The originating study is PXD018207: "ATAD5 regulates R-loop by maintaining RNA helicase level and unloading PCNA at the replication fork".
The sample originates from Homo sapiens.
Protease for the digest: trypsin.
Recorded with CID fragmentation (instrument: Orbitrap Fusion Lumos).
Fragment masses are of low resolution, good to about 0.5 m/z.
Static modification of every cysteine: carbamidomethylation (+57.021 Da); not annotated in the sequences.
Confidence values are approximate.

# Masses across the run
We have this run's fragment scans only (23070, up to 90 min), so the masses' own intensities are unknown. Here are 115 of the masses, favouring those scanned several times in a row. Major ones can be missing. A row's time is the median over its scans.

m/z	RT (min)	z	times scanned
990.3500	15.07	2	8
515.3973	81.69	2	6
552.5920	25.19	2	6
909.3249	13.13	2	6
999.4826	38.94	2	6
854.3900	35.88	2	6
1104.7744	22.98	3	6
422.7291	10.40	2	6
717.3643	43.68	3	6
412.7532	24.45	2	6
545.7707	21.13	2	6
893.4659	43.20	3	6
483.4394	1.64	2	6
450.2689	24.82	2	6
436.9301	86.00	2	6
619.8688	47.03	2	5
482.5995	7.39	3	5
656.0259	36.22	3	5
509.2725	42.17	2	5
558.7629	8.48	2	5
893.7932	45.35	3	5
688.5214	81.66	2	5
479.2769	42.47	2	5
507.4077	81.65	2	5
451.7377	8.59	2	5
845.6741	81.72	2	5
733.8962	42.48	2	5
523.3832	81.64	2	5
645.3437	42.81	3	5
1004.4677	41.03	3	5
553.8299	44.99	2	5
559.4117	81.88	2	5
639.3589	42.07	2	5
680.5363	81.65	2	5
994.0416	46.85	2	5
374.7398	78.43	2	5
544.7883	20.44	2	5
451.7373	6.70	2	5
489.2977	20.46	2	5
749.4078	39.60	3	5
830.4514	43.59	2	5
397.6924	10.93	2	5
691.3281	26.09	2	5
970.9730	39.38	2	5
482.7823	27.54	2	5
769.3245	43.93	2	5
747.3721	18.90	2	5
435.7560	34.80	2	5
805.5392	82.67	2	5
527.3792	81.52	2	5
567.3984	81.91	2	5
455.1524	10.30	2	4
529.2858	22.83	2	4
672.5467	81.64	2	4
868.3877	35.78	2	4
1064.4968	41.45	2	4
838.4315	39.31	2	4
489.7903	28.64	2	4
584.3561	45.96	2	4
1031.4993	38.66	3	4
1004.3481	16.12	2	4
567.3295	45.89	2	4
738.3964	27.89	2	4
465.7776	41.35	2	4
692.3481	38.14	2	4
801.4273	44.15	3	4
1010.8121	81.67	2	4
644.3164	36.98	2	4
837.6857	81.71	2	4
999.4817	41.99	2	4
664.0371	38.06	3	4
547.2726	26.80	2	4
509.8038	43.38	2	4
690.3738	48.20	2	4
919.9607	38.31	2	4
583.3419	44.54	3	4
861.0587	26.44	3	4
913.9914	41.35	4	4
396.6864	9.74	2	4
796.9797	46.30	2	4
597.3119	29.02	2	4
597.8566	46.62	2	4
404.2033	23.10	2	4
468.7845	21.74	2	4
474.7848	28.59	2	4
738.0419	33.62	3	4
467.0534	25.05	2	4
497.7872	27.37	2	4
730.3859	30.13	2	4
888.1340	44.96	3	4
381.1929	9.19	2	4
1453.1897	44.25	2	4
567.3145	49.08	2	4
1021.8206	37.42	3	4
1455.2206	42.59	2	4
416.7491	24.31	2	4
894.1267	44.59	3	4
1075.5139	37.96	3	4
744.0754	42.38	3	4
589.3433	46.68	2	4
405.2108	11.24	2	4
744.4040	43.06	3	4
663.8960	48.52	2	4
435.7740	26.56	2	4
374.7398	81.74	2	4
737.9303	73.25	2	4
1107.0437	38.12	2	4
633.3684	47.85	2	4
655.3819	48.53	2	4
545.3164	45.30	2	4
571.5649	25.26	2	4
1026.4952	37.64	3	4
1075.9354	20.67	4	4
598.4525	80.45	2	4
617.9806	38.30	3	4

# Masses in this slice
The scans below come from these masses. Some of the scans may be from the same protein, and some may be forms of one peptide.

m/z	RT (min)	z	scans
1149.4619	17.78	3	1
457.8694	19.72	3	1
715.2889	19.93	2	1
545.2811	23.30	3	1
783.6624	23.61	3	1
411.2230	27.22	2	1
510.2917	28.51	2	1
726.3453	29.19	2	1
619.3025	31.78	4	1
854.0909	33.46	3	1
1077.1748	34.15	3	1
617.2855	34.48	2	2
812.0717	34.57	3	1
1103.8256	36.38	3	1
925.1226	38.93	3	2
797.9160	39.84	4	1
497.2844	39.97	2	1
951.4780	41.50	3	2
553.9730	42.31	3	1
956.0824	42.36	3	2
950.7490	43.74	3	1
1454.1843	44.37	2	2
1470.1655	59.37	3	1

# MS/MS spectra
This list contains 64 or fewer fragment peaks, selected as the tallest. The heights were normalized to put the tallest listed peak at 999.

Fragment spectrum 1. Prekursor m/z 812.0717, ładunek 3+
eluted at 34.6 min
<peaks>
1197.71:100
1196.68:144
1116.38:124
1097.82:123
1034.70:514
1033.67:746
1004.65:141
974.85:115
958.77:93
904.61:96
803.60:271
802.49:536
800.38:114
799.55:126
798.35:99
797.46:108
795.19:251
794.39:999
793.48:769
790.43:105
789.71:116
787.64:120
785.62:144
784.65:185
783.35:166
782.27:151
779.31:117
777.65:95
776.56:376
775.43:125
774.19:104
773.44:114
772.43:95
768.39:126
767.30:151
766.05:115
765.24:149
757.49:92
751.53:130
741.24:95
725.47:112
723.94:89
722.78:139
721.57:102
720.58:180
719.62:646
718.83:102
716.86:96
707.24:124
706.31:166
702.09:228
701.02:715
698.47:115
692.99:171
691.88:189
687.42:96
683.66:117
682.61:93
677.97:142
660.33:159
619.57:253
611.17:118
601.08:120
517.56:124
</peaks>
Top candidate: no confident match

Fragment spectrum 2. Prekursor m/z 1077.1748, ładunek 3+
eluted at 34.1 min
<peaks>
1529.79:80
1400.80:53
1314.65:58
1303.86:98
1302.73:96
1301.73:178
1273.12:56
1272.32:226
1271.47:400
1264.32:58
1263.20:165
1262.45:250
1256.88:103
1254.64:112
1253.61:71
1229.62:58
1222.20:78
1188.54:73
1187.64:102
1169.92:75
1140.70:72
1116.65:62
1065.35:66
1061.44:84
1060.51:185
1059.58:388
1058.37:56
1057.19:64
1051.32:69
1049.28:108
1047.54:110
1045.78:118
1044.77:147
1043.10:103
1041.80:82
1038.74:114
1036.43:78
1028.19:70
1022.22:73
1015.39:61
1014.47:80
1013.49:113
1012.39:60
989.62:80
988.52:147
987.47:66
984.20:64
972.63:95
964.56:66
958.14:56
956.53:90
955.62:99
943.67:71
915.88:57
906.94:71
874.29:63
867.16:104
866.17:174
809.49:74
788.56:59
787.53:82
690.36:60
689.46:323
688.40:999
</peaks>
Top candidate: QKQEEESLGQVTDQVEVNAQNSVPDEEAK picked at isotope +1 (40%); QKQEEESLGQVTDQ(deam)VEVNAQNSVPDEEAK (20%); QKQEEESLGQ(deam)VTDQVEVNAQNSVPDEEAK (10%); QKQ(deam)EEESLGQVTDQVEVNAQNSVPDEEAK (5%); something unlisted (25%)
Source protein: Caldesmon (CALD1, Q05682), if the peptide is right
Assigned peaks, taking the likeliest candidate: 688.40 is y6, 1271.47 is b23++, 689.46 is y6 isotope, 1301.73 is y12, 988.52 is y9, 1187.64 is y11, 955.62 is b17-H2O++ or b8-NH3, 1302.73 is y12 isotope, 972.63 is b8, 787.53 is y7, 1529.79 is y14, 989.62 is y9 isotope, 1188.54 is y11 isotope, 964.56 is b17++, 1057.19 is b19++, 1116.65 is y10, 1400.80 is y13

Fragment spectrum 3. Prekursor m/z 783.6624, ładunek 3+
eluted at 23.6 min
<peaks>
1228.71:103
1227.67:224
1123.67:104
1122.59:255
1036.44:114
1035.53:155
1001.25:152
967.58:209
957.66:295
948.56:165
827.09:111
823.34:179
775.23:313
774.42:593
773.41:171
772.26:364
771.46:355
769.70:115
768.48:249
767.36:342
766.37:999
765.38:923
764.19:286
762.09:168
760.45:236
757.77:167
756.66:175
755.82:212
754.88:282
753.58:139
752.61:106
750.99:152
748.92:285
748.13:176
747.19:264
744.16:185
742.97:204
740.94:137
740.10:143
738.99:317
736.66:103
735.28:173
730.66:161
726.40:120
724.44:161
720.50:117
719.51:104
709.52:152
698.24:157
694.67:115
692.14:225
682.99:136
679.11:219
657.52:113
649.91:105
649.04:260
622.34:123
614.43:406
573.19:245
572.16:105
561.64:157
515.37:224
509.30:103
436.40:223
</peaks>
Top candidate: HGSGSGQSSSYSPYGSGSGWSSSR (99%)
Source protein: Hornerin (HRNR, Q86YZ3), a common contaminant
Assigned peaks: 766.37 is y7, 614.43 is y12++, 767.36 is y7 isotope, 957.66 is b20++, 764.19 is b16++, 1122.59 is b12, 692.14 is b14++, 1227.67 is y12, 436.40 is y4, 967.58 is y10, 823.34 is y8, 1035.53 is b11, 1001.25 is b21++, 622.34 is y5, 720.50 is b15++, 1036.44 is b11 isotope, 1123.67 is b12 isotope, 1228.71 is y12 isotope

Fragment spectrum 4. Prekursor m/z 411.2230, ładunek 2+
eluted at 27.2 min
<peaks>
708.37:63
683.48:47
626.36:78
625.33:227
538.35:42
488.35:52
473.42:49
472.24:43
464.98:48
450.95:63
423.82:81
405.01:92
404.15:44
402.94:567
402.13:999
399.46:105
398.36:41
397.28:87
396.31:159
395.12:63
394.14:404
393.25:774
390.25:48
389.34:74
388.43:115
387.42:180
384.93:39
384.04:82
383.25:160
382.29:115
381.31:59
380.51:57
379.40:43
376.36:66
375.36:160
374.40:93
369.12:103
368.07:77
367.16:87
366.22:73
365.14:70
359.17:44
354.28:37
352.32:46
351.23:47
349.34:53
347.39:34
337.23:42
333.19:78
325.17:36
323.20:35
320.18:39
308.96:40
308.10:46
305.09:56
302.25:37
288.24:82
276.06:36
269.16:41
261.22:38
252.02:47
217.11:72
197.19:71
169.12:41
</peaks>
Top candidate: unassigned

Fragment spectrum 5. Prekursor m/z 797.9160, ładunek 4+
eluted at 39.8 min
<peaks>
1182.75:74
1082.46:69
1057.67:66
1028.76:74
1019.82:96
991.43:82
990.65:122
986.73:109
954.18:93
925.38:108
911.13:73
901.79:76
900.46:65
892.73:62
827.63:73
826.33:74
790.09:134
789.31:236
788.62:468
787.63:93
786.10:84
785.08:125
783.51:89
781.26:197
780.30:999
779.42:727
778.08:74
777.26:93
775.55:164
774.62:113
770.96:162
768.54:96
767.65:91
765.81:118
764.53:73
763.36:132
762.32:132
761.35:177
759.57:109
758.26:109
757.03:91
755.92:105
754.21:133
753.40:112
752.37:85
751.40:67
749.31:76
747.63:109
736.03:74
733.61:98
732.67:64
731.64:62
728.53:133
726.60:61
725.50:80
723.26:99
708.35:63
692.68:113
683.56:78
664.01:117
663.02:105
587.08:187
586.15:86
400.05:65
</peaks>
Top candidate: unassigned

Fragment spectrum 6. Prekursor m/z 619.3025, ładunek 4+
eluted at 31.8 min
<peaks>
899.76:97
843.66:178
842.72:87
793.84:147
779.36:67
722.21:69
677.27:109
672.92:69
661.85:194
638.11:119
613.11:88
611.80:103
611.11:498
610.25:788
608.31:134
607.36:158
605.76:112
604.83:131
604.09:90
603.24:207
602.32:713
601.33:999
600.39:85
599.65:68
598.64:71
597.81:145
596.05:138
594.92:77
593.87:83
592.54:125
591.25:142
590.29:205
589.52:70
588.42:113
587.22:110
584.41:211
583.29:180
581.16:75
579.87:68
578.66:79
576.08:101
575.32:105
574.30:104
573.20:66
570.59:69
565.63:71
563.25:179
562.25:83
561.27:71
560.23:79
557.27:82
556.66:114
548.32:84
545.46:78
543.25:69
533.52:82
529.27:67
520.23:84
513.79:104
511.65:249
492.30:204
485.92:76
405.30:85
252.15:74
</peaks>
Top candidate: QLYKDKEFGSM(ox)VLELNASDDR (50%); something unlisted (50%)
Source protein: Replication factor C subunit 5 (RFC5, P40937), if the peptide is right
Assigned peaks: 492.30 is y4, 563.25 is y5, 677.27 is y6, 899.76 is b15++, 405.30 is b3 or y3

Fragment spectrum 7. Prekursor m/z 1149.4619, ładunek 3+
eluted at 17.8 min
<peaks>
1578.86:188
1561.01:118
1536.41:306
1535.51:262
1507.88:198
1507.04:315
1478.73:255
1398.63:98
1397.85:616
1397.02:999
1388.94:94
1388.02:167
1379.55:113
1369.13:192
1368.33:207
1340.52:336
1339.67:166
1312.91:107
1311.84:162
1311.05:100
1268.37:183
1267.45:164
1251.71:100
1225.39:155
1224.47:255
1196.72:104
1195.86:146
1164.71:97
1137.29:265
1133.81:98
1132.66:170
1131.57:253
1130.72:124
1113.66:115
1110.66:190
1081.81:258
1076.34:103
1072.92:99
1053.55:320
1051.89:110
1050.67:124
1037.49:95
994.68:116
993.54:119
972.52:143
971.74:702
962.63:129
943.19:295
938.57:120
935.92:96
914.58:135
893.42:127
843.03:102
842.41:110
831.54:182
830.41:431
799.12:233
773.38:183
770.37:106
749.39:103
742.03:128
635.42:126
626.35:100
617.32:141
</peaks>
Top candidate: HGSDFGHSSSYGQHGSGSGWSSSNGPHGSVSGQSSG (65%); something unlisted (35%)
Source protein: Hornerin (HRNR, Q86YZ3), a common contaminant, if the peptide is right
Assigned peaks: 1507.04 is b31++, 1535.51 is b32++, 1224.47 is y26++ or b25++, 1268.37 is y27++, 1311.84 is y28++, 1195.86 is b24++, 1050.67 is y23++

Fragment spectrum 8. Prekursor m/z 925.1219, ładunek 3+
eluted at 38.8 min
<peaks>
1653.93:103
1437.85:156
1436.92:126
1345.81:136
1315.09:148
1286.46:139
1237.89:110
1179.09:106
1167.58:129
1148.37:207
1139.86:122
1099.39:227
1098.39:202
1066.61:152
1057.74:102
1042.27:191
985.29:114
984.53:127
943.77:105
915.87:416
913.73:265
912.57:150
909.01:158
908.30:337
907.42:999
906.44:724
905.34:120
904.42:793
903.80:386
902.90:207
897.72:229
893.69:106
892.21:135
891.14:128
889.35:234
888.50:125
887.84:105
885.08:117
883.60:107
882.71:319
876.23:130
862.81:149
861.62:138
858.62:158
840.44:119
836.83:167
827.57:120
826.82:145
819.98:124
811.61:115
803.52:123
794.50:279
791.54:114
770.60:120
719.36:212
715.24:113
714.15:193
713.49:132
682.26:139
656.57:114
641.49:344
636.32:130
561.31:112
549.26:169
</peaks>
Top candidate: TTYLVLDEADRM(ox)LDM(ox)GFEPQIRK (90%)
Source protein: Probable ATP-dependent RNA helicase DDX5 (DDX5, P17844)
Assigned peaks: 907.42 is a8, 641.49 is y5, 1148.37 is y19++, 1098.39 is y18++, 1042.27 is y17++, 826.82 is y13++ or b14++, 1286.46 is y21++, 984.53 is y16++, 803.52 is y20+++, 770.60 is y6

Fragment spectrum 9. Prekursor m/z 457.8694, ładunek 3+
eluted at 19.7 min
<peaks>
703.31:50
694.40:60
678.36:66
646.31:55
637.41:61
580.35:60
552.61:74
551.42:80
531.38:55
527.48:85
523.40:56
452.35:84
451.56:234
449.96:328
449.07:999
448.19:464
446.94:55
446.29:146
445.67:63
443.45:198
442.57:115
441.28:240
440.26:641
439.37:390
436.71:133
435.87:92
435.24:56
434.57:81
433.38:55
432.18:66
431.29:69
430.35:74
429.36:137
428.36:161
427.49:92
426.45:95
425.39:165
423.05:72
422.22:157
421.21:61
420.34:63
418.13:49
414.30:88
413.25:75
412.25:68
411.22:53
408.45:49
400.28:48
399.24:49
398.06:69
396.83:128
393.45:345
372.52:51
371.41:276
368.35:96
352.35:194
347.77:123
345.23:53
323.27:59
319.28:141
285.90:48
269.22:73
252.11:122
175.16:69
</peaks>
Top candidate: DPYGFGDSRDSR (85%); something unlisted (15%)
Source protein: Nuclear receptor coactivator 5 (NCOA5, Q9HCD5)
Assigned peaks: 319.28 is b6++, 396.83 is y7++, 368.35 is y6++, 175.16 is y1, 637.41 is b6

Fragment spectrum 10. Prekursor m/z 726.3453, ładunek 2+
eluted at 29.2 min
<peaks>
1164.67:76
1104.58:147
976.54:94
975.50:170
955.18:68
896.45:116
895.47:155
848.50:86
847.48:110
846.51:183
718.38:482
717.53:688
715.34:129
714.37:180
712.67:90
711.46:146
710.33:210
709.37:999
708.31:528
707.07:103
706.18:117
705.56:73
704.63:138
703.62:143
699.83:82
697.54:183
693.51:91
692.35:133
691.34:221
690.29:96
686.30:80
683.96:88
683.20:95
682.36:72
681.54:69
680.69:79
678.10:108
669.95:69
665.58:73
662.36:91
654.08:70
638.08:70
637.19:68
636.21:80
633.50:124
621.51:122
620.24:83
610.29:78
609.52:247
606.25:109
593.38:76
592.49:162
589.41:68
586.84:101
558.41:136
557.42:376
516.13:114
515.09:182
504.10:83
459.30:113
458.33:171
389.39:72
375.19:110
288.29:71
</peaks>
Top candidate: AYLEEECPATLR (99%)
Source protein: Zinc-alpha-2-glycoprotein (AZGP1, P25311)
Assigned peaks: 557.42 is y5, 609.52 is y10++, 846.51 is y7, 975.50 is y8, 895.47 is b7, 1104.58 is y9, 558.41 is y5 isotope, 847.48 is y7 isotope, 606.25 is b5, 976.54 is y8 isotope, 1164.67 is b10, 389.39 is y3, 288.29 is y2, 589.41 is b5-NH3

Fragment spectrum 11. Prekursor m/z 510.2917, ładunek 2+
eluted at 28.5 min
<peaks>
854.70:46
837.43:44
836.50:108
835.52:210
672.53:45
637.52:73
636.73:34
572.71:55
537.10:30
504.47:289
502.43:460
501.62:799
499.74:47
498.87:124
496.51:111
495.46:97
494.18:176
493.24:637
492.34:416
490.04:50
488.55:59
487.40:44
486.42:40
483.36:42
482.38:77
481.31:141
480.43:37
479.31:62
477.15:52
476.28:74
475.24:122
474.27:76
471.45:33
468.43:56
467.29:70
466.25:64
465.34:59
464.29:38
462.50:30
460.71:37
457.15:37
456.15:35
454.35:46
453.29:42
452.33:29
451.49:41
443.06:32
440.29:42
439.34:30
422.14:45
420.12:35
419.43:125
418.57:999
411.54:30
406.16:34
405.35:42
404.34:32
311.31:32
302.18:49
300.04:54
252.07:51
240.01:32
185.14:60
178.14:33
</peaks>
Top candidate: unidentified

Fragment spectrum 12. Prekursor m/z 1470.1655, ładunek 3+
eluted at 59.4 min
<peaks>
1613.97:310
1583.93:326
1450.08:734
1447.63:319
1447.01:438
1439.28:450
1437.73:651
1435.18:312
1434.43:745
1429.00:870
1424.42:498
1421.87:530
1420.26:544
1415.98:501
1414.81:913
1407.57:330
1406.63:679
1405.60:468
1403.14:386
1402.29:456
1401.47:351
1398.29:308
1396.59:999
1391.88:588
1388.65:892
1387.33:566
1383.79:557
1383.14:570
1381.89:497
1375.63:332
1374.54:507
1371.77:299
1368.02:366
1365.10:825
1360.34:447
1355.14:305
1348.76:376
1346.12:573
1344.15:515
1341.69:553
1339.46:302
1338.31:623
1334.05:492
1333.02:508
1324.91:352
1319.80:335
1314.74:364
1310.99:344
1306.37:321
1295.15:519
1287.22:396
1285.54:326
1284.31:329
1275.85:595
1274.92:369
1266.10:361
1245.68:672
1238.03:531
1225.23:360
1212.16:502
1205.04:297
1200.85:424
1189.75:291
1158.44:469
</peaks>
Top candidate: no reliable match

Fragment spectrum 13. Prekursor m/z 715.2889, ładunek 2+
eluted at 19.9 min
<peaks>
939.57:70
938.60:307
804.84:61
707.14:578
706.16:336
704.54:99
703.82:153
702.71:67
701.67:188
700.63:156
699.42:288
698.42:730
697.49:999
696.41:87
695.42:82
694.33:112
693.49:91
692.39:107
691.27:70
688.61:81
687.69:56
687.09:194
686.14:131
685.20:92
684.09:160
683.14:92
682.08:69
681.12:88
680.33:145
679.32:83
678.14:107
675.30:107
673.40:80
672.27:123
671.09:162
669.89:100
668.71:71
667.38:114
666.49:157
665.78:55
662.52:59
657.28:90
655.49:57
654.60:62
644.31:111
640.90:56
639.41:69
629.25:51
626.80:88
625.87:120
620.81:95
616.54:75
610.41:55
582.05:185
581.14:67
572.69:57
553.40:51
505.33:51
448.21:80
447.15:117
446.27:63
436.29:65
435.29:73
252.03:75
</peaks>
Top candidate: none found

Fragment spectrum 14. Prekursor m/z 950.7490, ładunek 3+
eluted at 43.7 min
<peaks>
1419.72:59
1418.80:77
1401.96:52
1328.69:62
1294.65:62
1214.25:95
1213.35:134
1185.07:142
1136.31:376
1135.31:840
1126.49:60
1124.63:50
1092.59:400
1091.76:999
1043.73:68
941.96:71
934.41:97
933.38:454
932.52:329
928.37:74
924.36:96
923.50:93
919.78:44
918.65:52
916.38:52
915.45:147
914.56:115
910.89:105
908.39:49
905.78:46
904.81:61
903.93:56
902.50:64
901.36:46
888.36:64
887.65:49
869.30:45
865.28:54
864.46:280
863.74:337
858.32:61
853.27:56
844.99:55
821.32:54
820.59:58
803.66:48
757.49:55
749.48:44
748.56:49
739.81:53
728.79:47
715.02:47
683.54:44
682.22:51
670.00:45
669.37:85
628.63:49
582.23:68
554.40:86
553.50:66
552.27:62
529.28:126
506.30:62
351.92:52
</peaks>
Top candidate: MMYGVSPWGDSPIDFEDSAHVPCPR (90%)
Source protein: Acetyl-CoA carboxylase 1 (ACACA, Q13085)
Assigned peaks: 1091.76 is y19++, 1135.31 is y20++, 863.74 is y23+++ or y15++, 1213.35 is y22++, 529.28 is y4, 924.36 is a8, 923.50 is y8, 669.37 is b6, 582.23 is b5, 1294.65 is y23++, 820.59 is y14++, 1124.63 is b10

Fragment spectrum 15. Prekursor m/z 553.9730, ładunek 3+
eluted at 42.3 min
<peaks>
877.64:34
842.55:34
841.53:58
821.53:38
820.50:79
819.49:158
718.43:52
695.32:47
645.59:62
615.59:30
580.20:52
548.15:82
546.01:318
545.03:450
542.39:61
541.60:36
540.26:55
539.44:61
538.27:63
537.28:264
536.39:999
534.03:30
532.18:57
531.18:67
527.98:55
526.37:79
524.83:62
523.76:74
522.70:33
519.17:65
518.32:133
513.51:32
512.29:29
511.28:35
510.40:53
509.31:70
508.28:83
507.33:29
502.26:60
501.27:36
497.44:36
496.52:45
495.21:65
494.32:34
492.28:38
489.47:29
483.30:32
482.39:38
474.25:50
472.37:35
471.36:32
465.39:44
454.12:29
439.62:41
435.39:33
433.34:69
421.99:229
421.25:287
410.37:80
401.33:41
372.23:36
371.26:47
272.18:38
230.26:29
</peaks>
Top candidate: FRFGPLTPELMVPR (95%)
Source protein: Replication factor C subunit 5 (RFC5, P40937)
Assigned peaks: 421.25 is y7++, 819.49 is b7, 508.28 is b4, 548.15 is p-H2O+++, 410.37 is b7++, 820.50 is b7 isotope, 502.26 is y4, 841.53 is y7, 718.43 is b6, 371.26 is y3, 272.18 is y2, 842.55 is y7 isotope

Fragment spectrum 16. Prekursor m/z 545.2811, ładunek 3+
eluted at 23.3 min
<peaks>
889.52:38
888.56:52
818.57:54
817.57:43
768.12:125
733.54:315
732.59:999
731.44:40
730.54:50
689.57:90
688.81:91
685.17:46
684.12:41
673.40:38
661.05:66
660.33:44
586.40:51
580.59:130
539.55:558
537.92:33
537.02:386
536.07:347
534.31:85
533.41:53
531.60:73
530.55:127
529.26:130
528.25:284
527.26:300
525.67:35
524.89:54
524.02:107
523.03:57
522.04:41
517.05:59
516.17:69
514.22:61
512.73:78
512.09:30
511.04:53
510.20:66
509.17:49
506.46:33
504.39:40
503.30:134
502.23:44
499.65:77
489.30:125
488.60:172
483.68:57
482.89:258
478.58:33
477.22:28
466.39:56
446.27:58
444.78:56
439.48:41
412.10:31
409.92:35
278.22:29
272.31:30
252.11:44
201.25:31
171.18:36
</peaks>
Top candidate: VASGCLDINSSVKGAR (99%)
Source protein: Propionyl-CoA carboxylase beta chain, mitochondrial (PCCB, P05166)
Assigned peaks: 732.59 is y14++, 539.55 is p-H2O+++, 488.60 is y14+++, 580.59 is y11++, 530.55 is y5, 768.12 is y15++, 524.02 is y10++, 688.81 is y13++, 818.57 is y8, 730.54 is b15++, 660.33 is y12++, 171.18 is b2, 409.92 is y8++

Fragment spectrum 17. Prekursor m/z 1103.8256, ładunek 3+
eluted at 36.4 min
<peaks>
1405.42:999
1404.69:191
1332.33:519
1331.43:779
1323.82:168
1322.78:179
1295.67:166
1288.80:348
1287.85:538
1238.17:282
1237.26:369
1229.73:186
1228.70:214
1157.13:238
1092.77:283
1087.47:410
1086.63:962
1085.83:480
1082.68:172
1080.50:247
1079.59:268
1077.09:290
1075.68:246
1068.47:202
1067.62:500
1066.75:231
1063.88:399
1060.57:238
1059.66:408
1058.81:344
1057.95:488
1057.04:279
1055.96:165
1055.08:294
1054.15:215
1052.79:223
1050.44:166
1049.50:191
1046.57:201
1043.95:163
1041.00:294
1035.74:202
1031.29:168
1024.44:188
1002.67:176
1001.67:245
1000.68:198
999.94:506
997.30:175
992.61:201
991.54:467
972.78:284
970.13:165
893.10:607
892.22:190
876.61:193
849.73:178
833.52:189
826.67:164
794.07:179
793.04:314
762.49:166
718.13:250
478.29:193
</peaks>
Top candidate: GSDELFSTCVTNGPFIM(ox)SSNSASAANGNDSKK (90%)
Source protein: Polypyrimidine tract-binding protein 1 (PTBP1, P26599)
Assigned peaks: 1331.43 is y26++ or b26++, 1287.85 is y25++, 999.94 is y20++, 991.54 is y10, 1237.26 is y24++, 793.04 is y16++, 1057.04 is y21++, 1157.13 is y23++, 992.61 is y10 isotope, 1404.69 is y27++, 833.52 is y8, 849.73 is y17++, 997.30 is b9, 762.49 is y7

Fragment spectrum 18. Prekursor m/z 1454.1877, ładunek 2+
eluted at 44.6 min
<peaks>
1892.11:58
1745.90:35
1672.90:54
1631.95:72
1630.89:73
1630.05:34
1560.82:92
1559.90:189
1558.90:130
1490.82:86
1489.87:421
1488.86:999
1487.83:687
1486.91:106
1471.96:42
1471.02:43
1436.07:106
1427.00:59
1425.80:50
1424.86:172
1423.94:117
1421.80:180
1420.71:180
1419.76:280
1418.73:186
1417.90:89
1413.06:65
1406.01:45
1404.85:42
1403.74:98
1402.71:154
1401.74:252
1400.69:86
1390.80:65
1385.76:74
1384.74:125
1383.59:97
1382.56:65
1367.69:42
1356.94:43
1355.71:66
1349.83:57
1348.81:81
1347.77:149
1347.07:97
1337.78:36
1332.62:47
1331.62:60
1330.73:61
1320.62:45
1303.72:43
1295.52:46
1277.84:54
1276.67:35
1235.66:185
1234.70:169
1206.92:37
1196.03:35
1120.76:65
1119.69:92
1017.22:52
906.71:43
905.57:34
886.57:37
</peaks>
Top candidate: QGSSGGEVTVEMNAAPGTDLTKLLNDM(ox)R (90%)
Source protein: Keratin, type I cytoskeletal 24 (KRT24, Q2M2I5) (or a close relative), a common contaminant
Assigned peaks: 1489.87 is y13, 1401.74 is b15-NH3, 1418.73 is b15, 1234.70 is y10, 1402.71 is b15-NH3 isotope, 1347.77 is b14, 1119.69 is y9, 1490.82 is y13 isotope, 1400.69 is b15-H2O, 1348.81 is b14 isotope, 1120.76 is y9 isotope, 1330.73 is b14-NH3, 1331.62 is b14-NH3 isotope, 1276.67 is b13, 1745.90 is y16, 905.57 is y7

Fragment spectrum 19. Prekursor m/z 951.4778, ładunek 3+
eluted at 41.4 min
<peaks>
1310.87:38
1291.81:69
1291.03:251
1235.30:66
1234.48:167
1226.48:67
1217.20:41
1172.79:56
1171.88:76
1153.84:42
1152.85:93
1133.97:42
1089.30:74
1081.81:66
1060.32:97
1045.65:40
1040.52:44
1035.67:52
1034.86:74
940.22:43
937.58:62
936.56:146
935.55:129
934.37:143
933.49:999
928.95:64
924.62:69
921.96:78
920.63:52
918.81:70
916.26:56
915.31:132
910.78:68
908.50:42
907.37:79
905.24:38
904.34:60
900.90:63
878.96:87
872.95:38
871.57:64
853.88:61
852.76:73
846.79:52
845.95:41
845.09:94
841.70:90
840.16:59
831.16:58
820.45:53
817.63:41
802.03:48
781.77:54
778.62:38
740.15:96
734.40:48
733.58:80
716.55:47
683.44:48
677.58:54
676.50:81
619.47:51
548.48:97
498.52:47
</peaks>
Top candidate: AQEIAM(ox)QNRLPCIYLVDSGGAYLPR picked at isotope +1 (25%); AQ(deam)EIAM(ox)QNRLPCIYLVDSGGAYLPR (25%); AQEIAM(ox)Q(deam)NRLPCIYLVDSGGAYLPR (15%); AQEIAM(ox)QN(deam)RLPCIYLVDSGGAYLPR (15%); something unlisted (20%)
Source protein: Methylcrotonoyl-CoA carboxylase beta chain, mitochondrial (MCCC2, Q9HCC0), if the peptide is right
Assigned peaks, taking the likeliest candidate: 1291.03 is b23++, 1234.48 is b22++, 548.48 is y4, 1060.32 is b18++, 1152.85 is b21++, 676.50 is y6, 733.58 is y7, 1171.88 is b10, 1172.79 is b10 isotope, 619.47 is y5, 734.40 is y7 isotope, 716.55 is y7-NH3, 1310.87 is y12

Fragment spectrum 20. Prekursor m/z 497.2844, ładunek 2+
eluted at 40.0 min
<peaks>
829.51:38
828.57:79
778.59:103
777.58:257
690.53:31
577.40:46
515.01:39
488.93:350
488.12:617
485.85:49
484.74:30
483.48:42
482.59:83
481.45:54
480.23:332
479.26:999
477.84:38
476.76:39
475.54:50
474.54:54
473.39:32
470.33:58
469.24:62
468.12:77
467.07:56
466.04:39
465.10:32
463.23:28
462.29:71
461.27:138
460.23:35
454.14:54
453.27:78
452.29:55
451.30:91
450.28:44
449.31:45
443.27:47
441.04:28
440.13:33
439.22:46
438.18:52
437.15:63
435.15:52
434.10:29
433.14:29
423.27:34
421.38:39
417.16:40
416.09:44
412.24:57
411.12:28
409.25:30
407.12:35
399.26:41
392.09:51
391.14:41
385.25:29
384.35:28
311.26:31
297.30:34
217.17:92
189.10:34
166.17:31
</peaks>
Top candidate: SESLKLGLF (99%)
Source protein: Protein CMSS1 (CMSS1, Q9BQ75)
Assigned peaks: 488.12 is p-H2O++, 777.58 is y7, 778.59 is y7 isotope, 217.17 is b2, 828.57 is b8, 577.40 is y5, 449.31 is y4, 399.26 is b4-H2O, 829.51 is b8 isotope, 189.10 is a2, 690.53 is y6, 166.17 is y1

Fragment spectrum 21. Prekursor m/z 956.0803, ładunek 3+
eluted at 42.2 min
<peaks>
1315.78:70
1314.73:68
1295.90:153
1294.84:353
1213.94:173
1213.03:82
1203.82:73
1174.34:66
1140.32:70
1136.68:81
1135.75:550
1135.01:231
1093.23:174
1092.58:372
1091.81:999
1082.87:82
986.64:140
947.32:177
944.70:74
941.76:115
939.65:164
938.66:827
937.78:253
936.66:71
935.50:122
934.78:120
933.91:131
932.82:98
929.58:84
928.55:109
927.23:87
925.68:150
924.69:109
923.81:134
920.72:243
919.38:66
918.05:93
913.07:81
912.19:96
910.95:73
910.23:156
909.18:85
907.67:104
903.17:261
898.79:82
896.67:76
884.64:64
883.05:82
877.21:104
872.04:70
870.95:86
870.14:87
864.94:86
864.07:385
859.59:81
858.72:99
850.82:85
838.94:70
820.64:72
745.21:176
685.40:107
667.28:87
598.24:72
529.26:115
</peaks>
Top candidate: MM(ox)YGVSPWGDSPIDFEDSAHVPCPR (50%); M(ox)MYGVSPWGDSPIDFEDSAHVPCPR (40%)
The site of the modification is ambiguous.
Source protein: Acetyl-CoA carboxylase 1 (ACACA, Q13085)
Assigned peaks, taking the likeliest candidate: 1091.81 is y19++, 864.07 is y15++, 1294.84 is y23++, 1135.01 is y20++, 529.26 is y4, 685.40 is b6, 667.28 is b6-H2O, 1213.03 is y22++, 820.64 is y14++, 598.24 is b5, 1140.32 is b10, 1315.78 is y11 isotope, 1314.73 is y11

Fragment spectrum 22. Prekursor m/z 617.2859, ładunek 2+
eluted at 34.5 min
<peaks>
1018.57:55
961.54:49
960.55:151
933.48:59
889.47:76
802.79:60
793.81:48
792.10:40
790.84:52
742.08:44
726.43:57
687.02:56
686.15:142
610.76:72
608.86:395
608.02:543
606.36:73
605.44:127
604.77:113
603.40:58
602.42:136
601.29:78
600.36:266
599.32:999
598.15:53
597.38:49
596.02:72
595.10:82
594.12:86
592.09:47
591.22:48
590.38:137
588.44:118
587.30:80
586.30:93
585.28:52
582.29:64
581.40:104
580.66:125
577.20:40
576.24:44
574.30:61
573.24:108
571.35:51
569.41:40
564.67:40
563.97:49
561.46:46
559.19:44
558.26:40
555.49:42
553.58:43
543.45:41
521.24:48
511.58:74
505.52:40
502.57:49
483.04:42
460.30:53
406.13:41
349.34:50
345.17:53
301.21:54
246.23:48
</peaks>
Top candidate: CLAYDFYPGK (35%); something unlisted (65%)
Source protein: Zinc-alpha-2-glycoprotein (AZGP1, P25311), if the peptide is right
Assigned peaks: 608.02 is p-H2O++, 960.55 is y8, 889.47 is y7, 933.48 is b7, 726.43 is y6, 301.21 is y3, 345.17 is b3, 961.54 is y8 isotope, 246.23 is a2

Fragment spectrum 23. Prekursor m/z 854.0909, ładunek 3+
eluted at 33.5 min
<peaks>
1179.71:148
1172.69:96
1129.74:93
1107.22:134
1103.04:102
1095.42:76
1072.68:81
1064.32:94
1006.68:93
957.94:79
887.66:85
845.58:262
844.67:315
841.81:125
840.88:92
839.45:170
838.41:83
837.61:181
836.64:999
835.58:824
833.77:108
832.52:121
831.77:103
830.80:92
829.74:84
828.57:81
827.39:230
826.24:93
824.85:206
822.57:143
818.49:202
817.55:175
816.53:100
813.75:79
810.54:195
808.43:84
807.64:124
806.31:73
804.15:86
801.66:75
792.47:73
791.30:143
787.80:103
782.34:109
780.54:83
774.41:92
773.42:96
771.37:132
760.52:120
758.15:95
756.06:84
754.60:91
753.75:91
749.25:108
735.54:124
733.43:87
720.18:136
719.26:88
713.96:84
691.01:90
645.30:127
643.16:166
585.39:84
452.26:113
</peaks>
Top candidate: MAAAHGPVAPSSPEQNGAVPSEATKR (90%)
Source protein: Isoform GlyT-1B of Sodium- and chloride-dependent glycine transporter 1 (SLC6A9, P48067-3)
Assigned peaks: 1179.71 is y24++, 452.26 is b10++, 773.42 is b16++, 1129.74 is y11 or b24++, 829.74 is y16++, 801.66 is b17++, 806.31 is b9

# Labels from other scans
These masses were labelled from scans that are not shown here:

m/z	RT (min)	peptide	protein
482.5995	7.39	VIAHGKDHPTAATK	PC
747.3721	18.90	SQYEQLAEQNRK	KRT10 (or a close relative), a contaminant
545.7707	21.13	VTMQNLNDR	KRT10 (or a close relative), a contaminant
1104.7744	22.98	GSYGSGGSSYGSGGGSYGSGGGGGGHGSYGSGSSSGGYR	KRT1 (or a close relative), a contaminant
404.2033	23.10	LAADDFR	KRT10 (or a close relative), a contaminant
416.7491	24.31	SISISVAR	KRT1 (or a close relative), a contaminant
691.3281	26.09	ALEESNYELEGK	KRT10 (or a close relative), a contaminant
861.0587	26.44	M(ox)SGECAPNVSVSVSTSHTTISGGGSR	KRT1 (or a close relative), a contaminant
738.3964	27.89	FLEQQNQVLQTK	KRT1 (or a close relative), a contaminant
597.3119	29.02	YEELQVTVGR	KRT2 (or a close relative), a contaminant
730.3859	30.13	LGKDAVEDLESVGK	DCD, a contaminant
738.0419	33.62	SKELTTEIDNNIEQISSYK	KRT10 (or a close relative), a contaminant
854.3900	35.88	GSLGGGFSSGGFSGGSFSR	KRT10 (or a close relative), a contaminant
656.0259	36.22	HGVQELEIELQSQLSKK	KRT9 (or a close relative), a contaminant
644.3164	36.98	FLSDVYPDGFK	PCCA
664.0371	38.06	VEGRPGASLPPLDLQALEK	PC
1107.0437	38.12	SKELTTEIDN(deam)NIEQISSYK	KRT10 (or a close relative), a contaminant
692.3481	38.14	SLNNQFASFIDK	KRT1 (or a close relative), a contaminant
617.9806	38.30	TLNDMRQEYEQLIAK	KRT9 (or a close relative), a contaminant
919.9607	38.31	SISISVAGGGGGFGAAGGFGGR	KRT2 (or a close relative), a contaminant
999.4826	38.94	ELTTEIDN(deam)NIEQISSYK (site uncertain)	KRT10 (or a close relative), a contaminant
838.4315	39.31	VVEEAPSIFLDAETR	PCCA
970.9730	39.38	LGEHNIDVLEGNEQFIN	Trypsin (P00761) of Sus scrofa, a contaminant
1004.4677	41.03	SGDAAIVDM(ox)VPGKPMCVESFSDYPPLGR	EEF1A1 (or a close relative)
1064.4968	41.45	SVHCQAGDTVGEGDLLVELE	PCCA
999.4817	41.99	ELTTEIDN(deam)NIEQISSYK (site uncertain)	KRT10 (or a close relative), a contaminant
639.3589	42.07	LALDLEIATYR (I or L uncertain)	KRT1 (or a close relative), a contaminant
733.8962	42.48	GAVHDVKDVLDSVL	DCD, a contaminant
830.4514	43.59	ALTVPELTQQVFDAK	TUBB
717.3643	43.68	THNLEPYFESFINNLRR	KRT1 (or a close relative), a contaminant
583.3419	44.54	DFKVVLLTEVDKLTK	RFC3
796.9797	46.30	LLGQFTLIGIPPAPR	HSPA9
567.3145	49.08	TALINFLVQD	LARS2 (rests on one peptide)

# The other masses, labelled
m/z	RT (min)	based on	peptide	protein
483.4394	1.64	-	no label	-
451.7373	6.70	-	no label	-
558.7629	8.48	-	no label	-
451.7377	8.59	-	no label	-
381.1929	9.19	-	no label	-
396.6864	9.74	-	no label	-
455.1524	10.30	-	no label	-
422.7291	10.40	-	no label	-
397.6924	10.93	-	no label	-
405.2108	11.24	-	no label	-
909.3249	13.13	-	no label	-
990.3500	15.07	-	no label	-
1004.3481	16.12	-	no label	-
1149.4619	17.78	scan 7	HGSDFGHSSSYGQHGSGSGWSSSNGPHGSVSGQSSG (uncertain)	HRNR, a contaminant, if the peptide is right
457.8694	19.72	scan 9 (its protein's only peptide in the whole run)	DPYGFGDSRDSR	NCOA5 (rests on one peptide)
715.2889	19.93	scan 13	no label	-
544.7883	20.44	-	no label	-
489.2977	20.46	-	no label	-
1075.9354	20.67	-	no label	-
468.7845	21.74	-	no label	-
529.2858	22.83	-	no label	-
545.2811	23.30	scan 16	VASGCLDINSSVKGAR	PCCB
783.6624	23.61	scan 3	HGSGSGQSSSYSPYGSGSGWSSSR	HRNR, a contaminant
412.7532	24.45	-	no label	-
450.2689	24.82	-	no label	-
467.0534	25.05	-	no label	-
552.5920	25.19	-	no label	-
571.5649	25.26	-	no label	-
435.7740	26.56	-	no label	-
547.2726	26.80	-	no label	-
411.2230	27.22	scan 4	no label	-
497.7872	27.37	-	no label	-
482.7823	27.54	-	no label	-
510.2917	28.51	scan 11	no label	-
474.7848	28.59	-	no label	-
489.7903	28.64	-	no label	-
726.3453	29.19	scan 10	AYLEEECPATLR	AZGP1
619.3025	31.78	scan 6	QLYKDKEFGSM(ox)VLELNASDDR (only a guess)	RFC5, if the peptide is right
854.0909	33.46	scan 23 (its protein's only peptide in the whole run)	MAAAHGPVAPSSPEQNGAVPSEATKR	SLC6A9 (rests on one peptide)
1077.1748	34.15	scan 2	QKQEEESLGQVTDQVEVNAQNSVPDEEAK picked at isotope +1 (only a guess)	CALD1, if the peptide is right
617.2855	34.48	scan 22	CLAYDFYPGK (only a guess)	AZGP1, if the peptide is right
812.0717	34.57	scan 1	no label	-
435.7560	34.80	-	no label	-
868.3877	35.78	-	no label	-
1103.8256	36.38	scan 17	GSDELFSTCVTNGPFIM(ox)SSNSASAANGNDSKK	PTBP1
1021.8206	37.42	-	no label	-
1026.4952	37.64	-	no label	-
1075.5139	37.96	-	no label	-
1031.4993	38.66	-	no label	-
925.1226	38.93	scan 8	TTYLVLDEADRM(ox)LDM(ox)GFEPQIRK	DDX5
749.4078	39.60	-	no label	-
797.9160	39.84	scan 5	no label	-
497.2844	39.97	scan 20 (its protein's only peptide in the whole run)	SESLKLGLF	CMSS1 (rests on one peptide)
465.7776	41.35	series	probably a PEG-type polymer or detergent, one of a series with steps of C2H4O	-
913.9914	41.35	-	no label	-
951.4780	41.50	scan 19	AQEIAM(ox)QNRLPCIYLVDSGGAYLPR picked at isotope +1 (only a guess)	MCCC2, if the peptide is right
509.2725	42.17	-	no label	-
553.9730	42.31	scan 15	FRFGPLTPELMVPR	RFC5
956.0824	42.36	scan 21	MM(ox)YGVSPWGDSPIDFEDSAHVPCPR (site uncertain)	ACACA
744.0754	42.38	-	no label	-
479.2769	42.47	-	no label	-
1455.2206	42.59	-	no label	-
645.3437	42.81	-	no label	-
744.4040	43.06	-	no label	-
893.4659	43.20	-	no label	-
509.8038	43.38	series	probably a PEG-type polymer or detergent, one of a series with steps of C2H4O	-
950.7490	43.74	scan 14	MMYGVSPWGDSPIDFEDSAHVPCPR	ACACA
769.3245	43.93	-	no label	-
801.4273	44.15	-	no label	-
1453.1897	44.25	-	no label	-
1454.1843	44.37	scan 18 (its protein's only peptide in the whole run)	QGSSGGEVTVEMNAAPGTDLTKLLNDM(ox)R	KRT24 (or a close relative), a contaminant (rests on one peptide)
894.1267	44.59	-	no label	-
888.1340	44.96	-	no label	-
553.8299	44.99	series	probably a PEG-type polymer or detergent, one of a series with steps of C2H4O	-
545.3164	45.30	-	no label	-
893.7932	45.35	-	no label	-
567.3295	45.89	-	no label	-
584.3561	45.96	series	probably a PEG-type polymer or detergent, one of a series with steps of C2H4O	-
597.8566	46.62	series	probably a PEG-type polymer or detergent, one of a series with steps of C2H4O	-
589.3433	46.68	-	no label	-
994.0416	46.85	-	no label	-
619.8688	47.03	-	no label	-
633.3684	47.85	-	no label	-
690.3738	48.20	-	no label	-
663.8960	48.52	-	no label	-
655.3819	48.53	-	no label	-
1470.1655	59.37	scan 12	no label	-
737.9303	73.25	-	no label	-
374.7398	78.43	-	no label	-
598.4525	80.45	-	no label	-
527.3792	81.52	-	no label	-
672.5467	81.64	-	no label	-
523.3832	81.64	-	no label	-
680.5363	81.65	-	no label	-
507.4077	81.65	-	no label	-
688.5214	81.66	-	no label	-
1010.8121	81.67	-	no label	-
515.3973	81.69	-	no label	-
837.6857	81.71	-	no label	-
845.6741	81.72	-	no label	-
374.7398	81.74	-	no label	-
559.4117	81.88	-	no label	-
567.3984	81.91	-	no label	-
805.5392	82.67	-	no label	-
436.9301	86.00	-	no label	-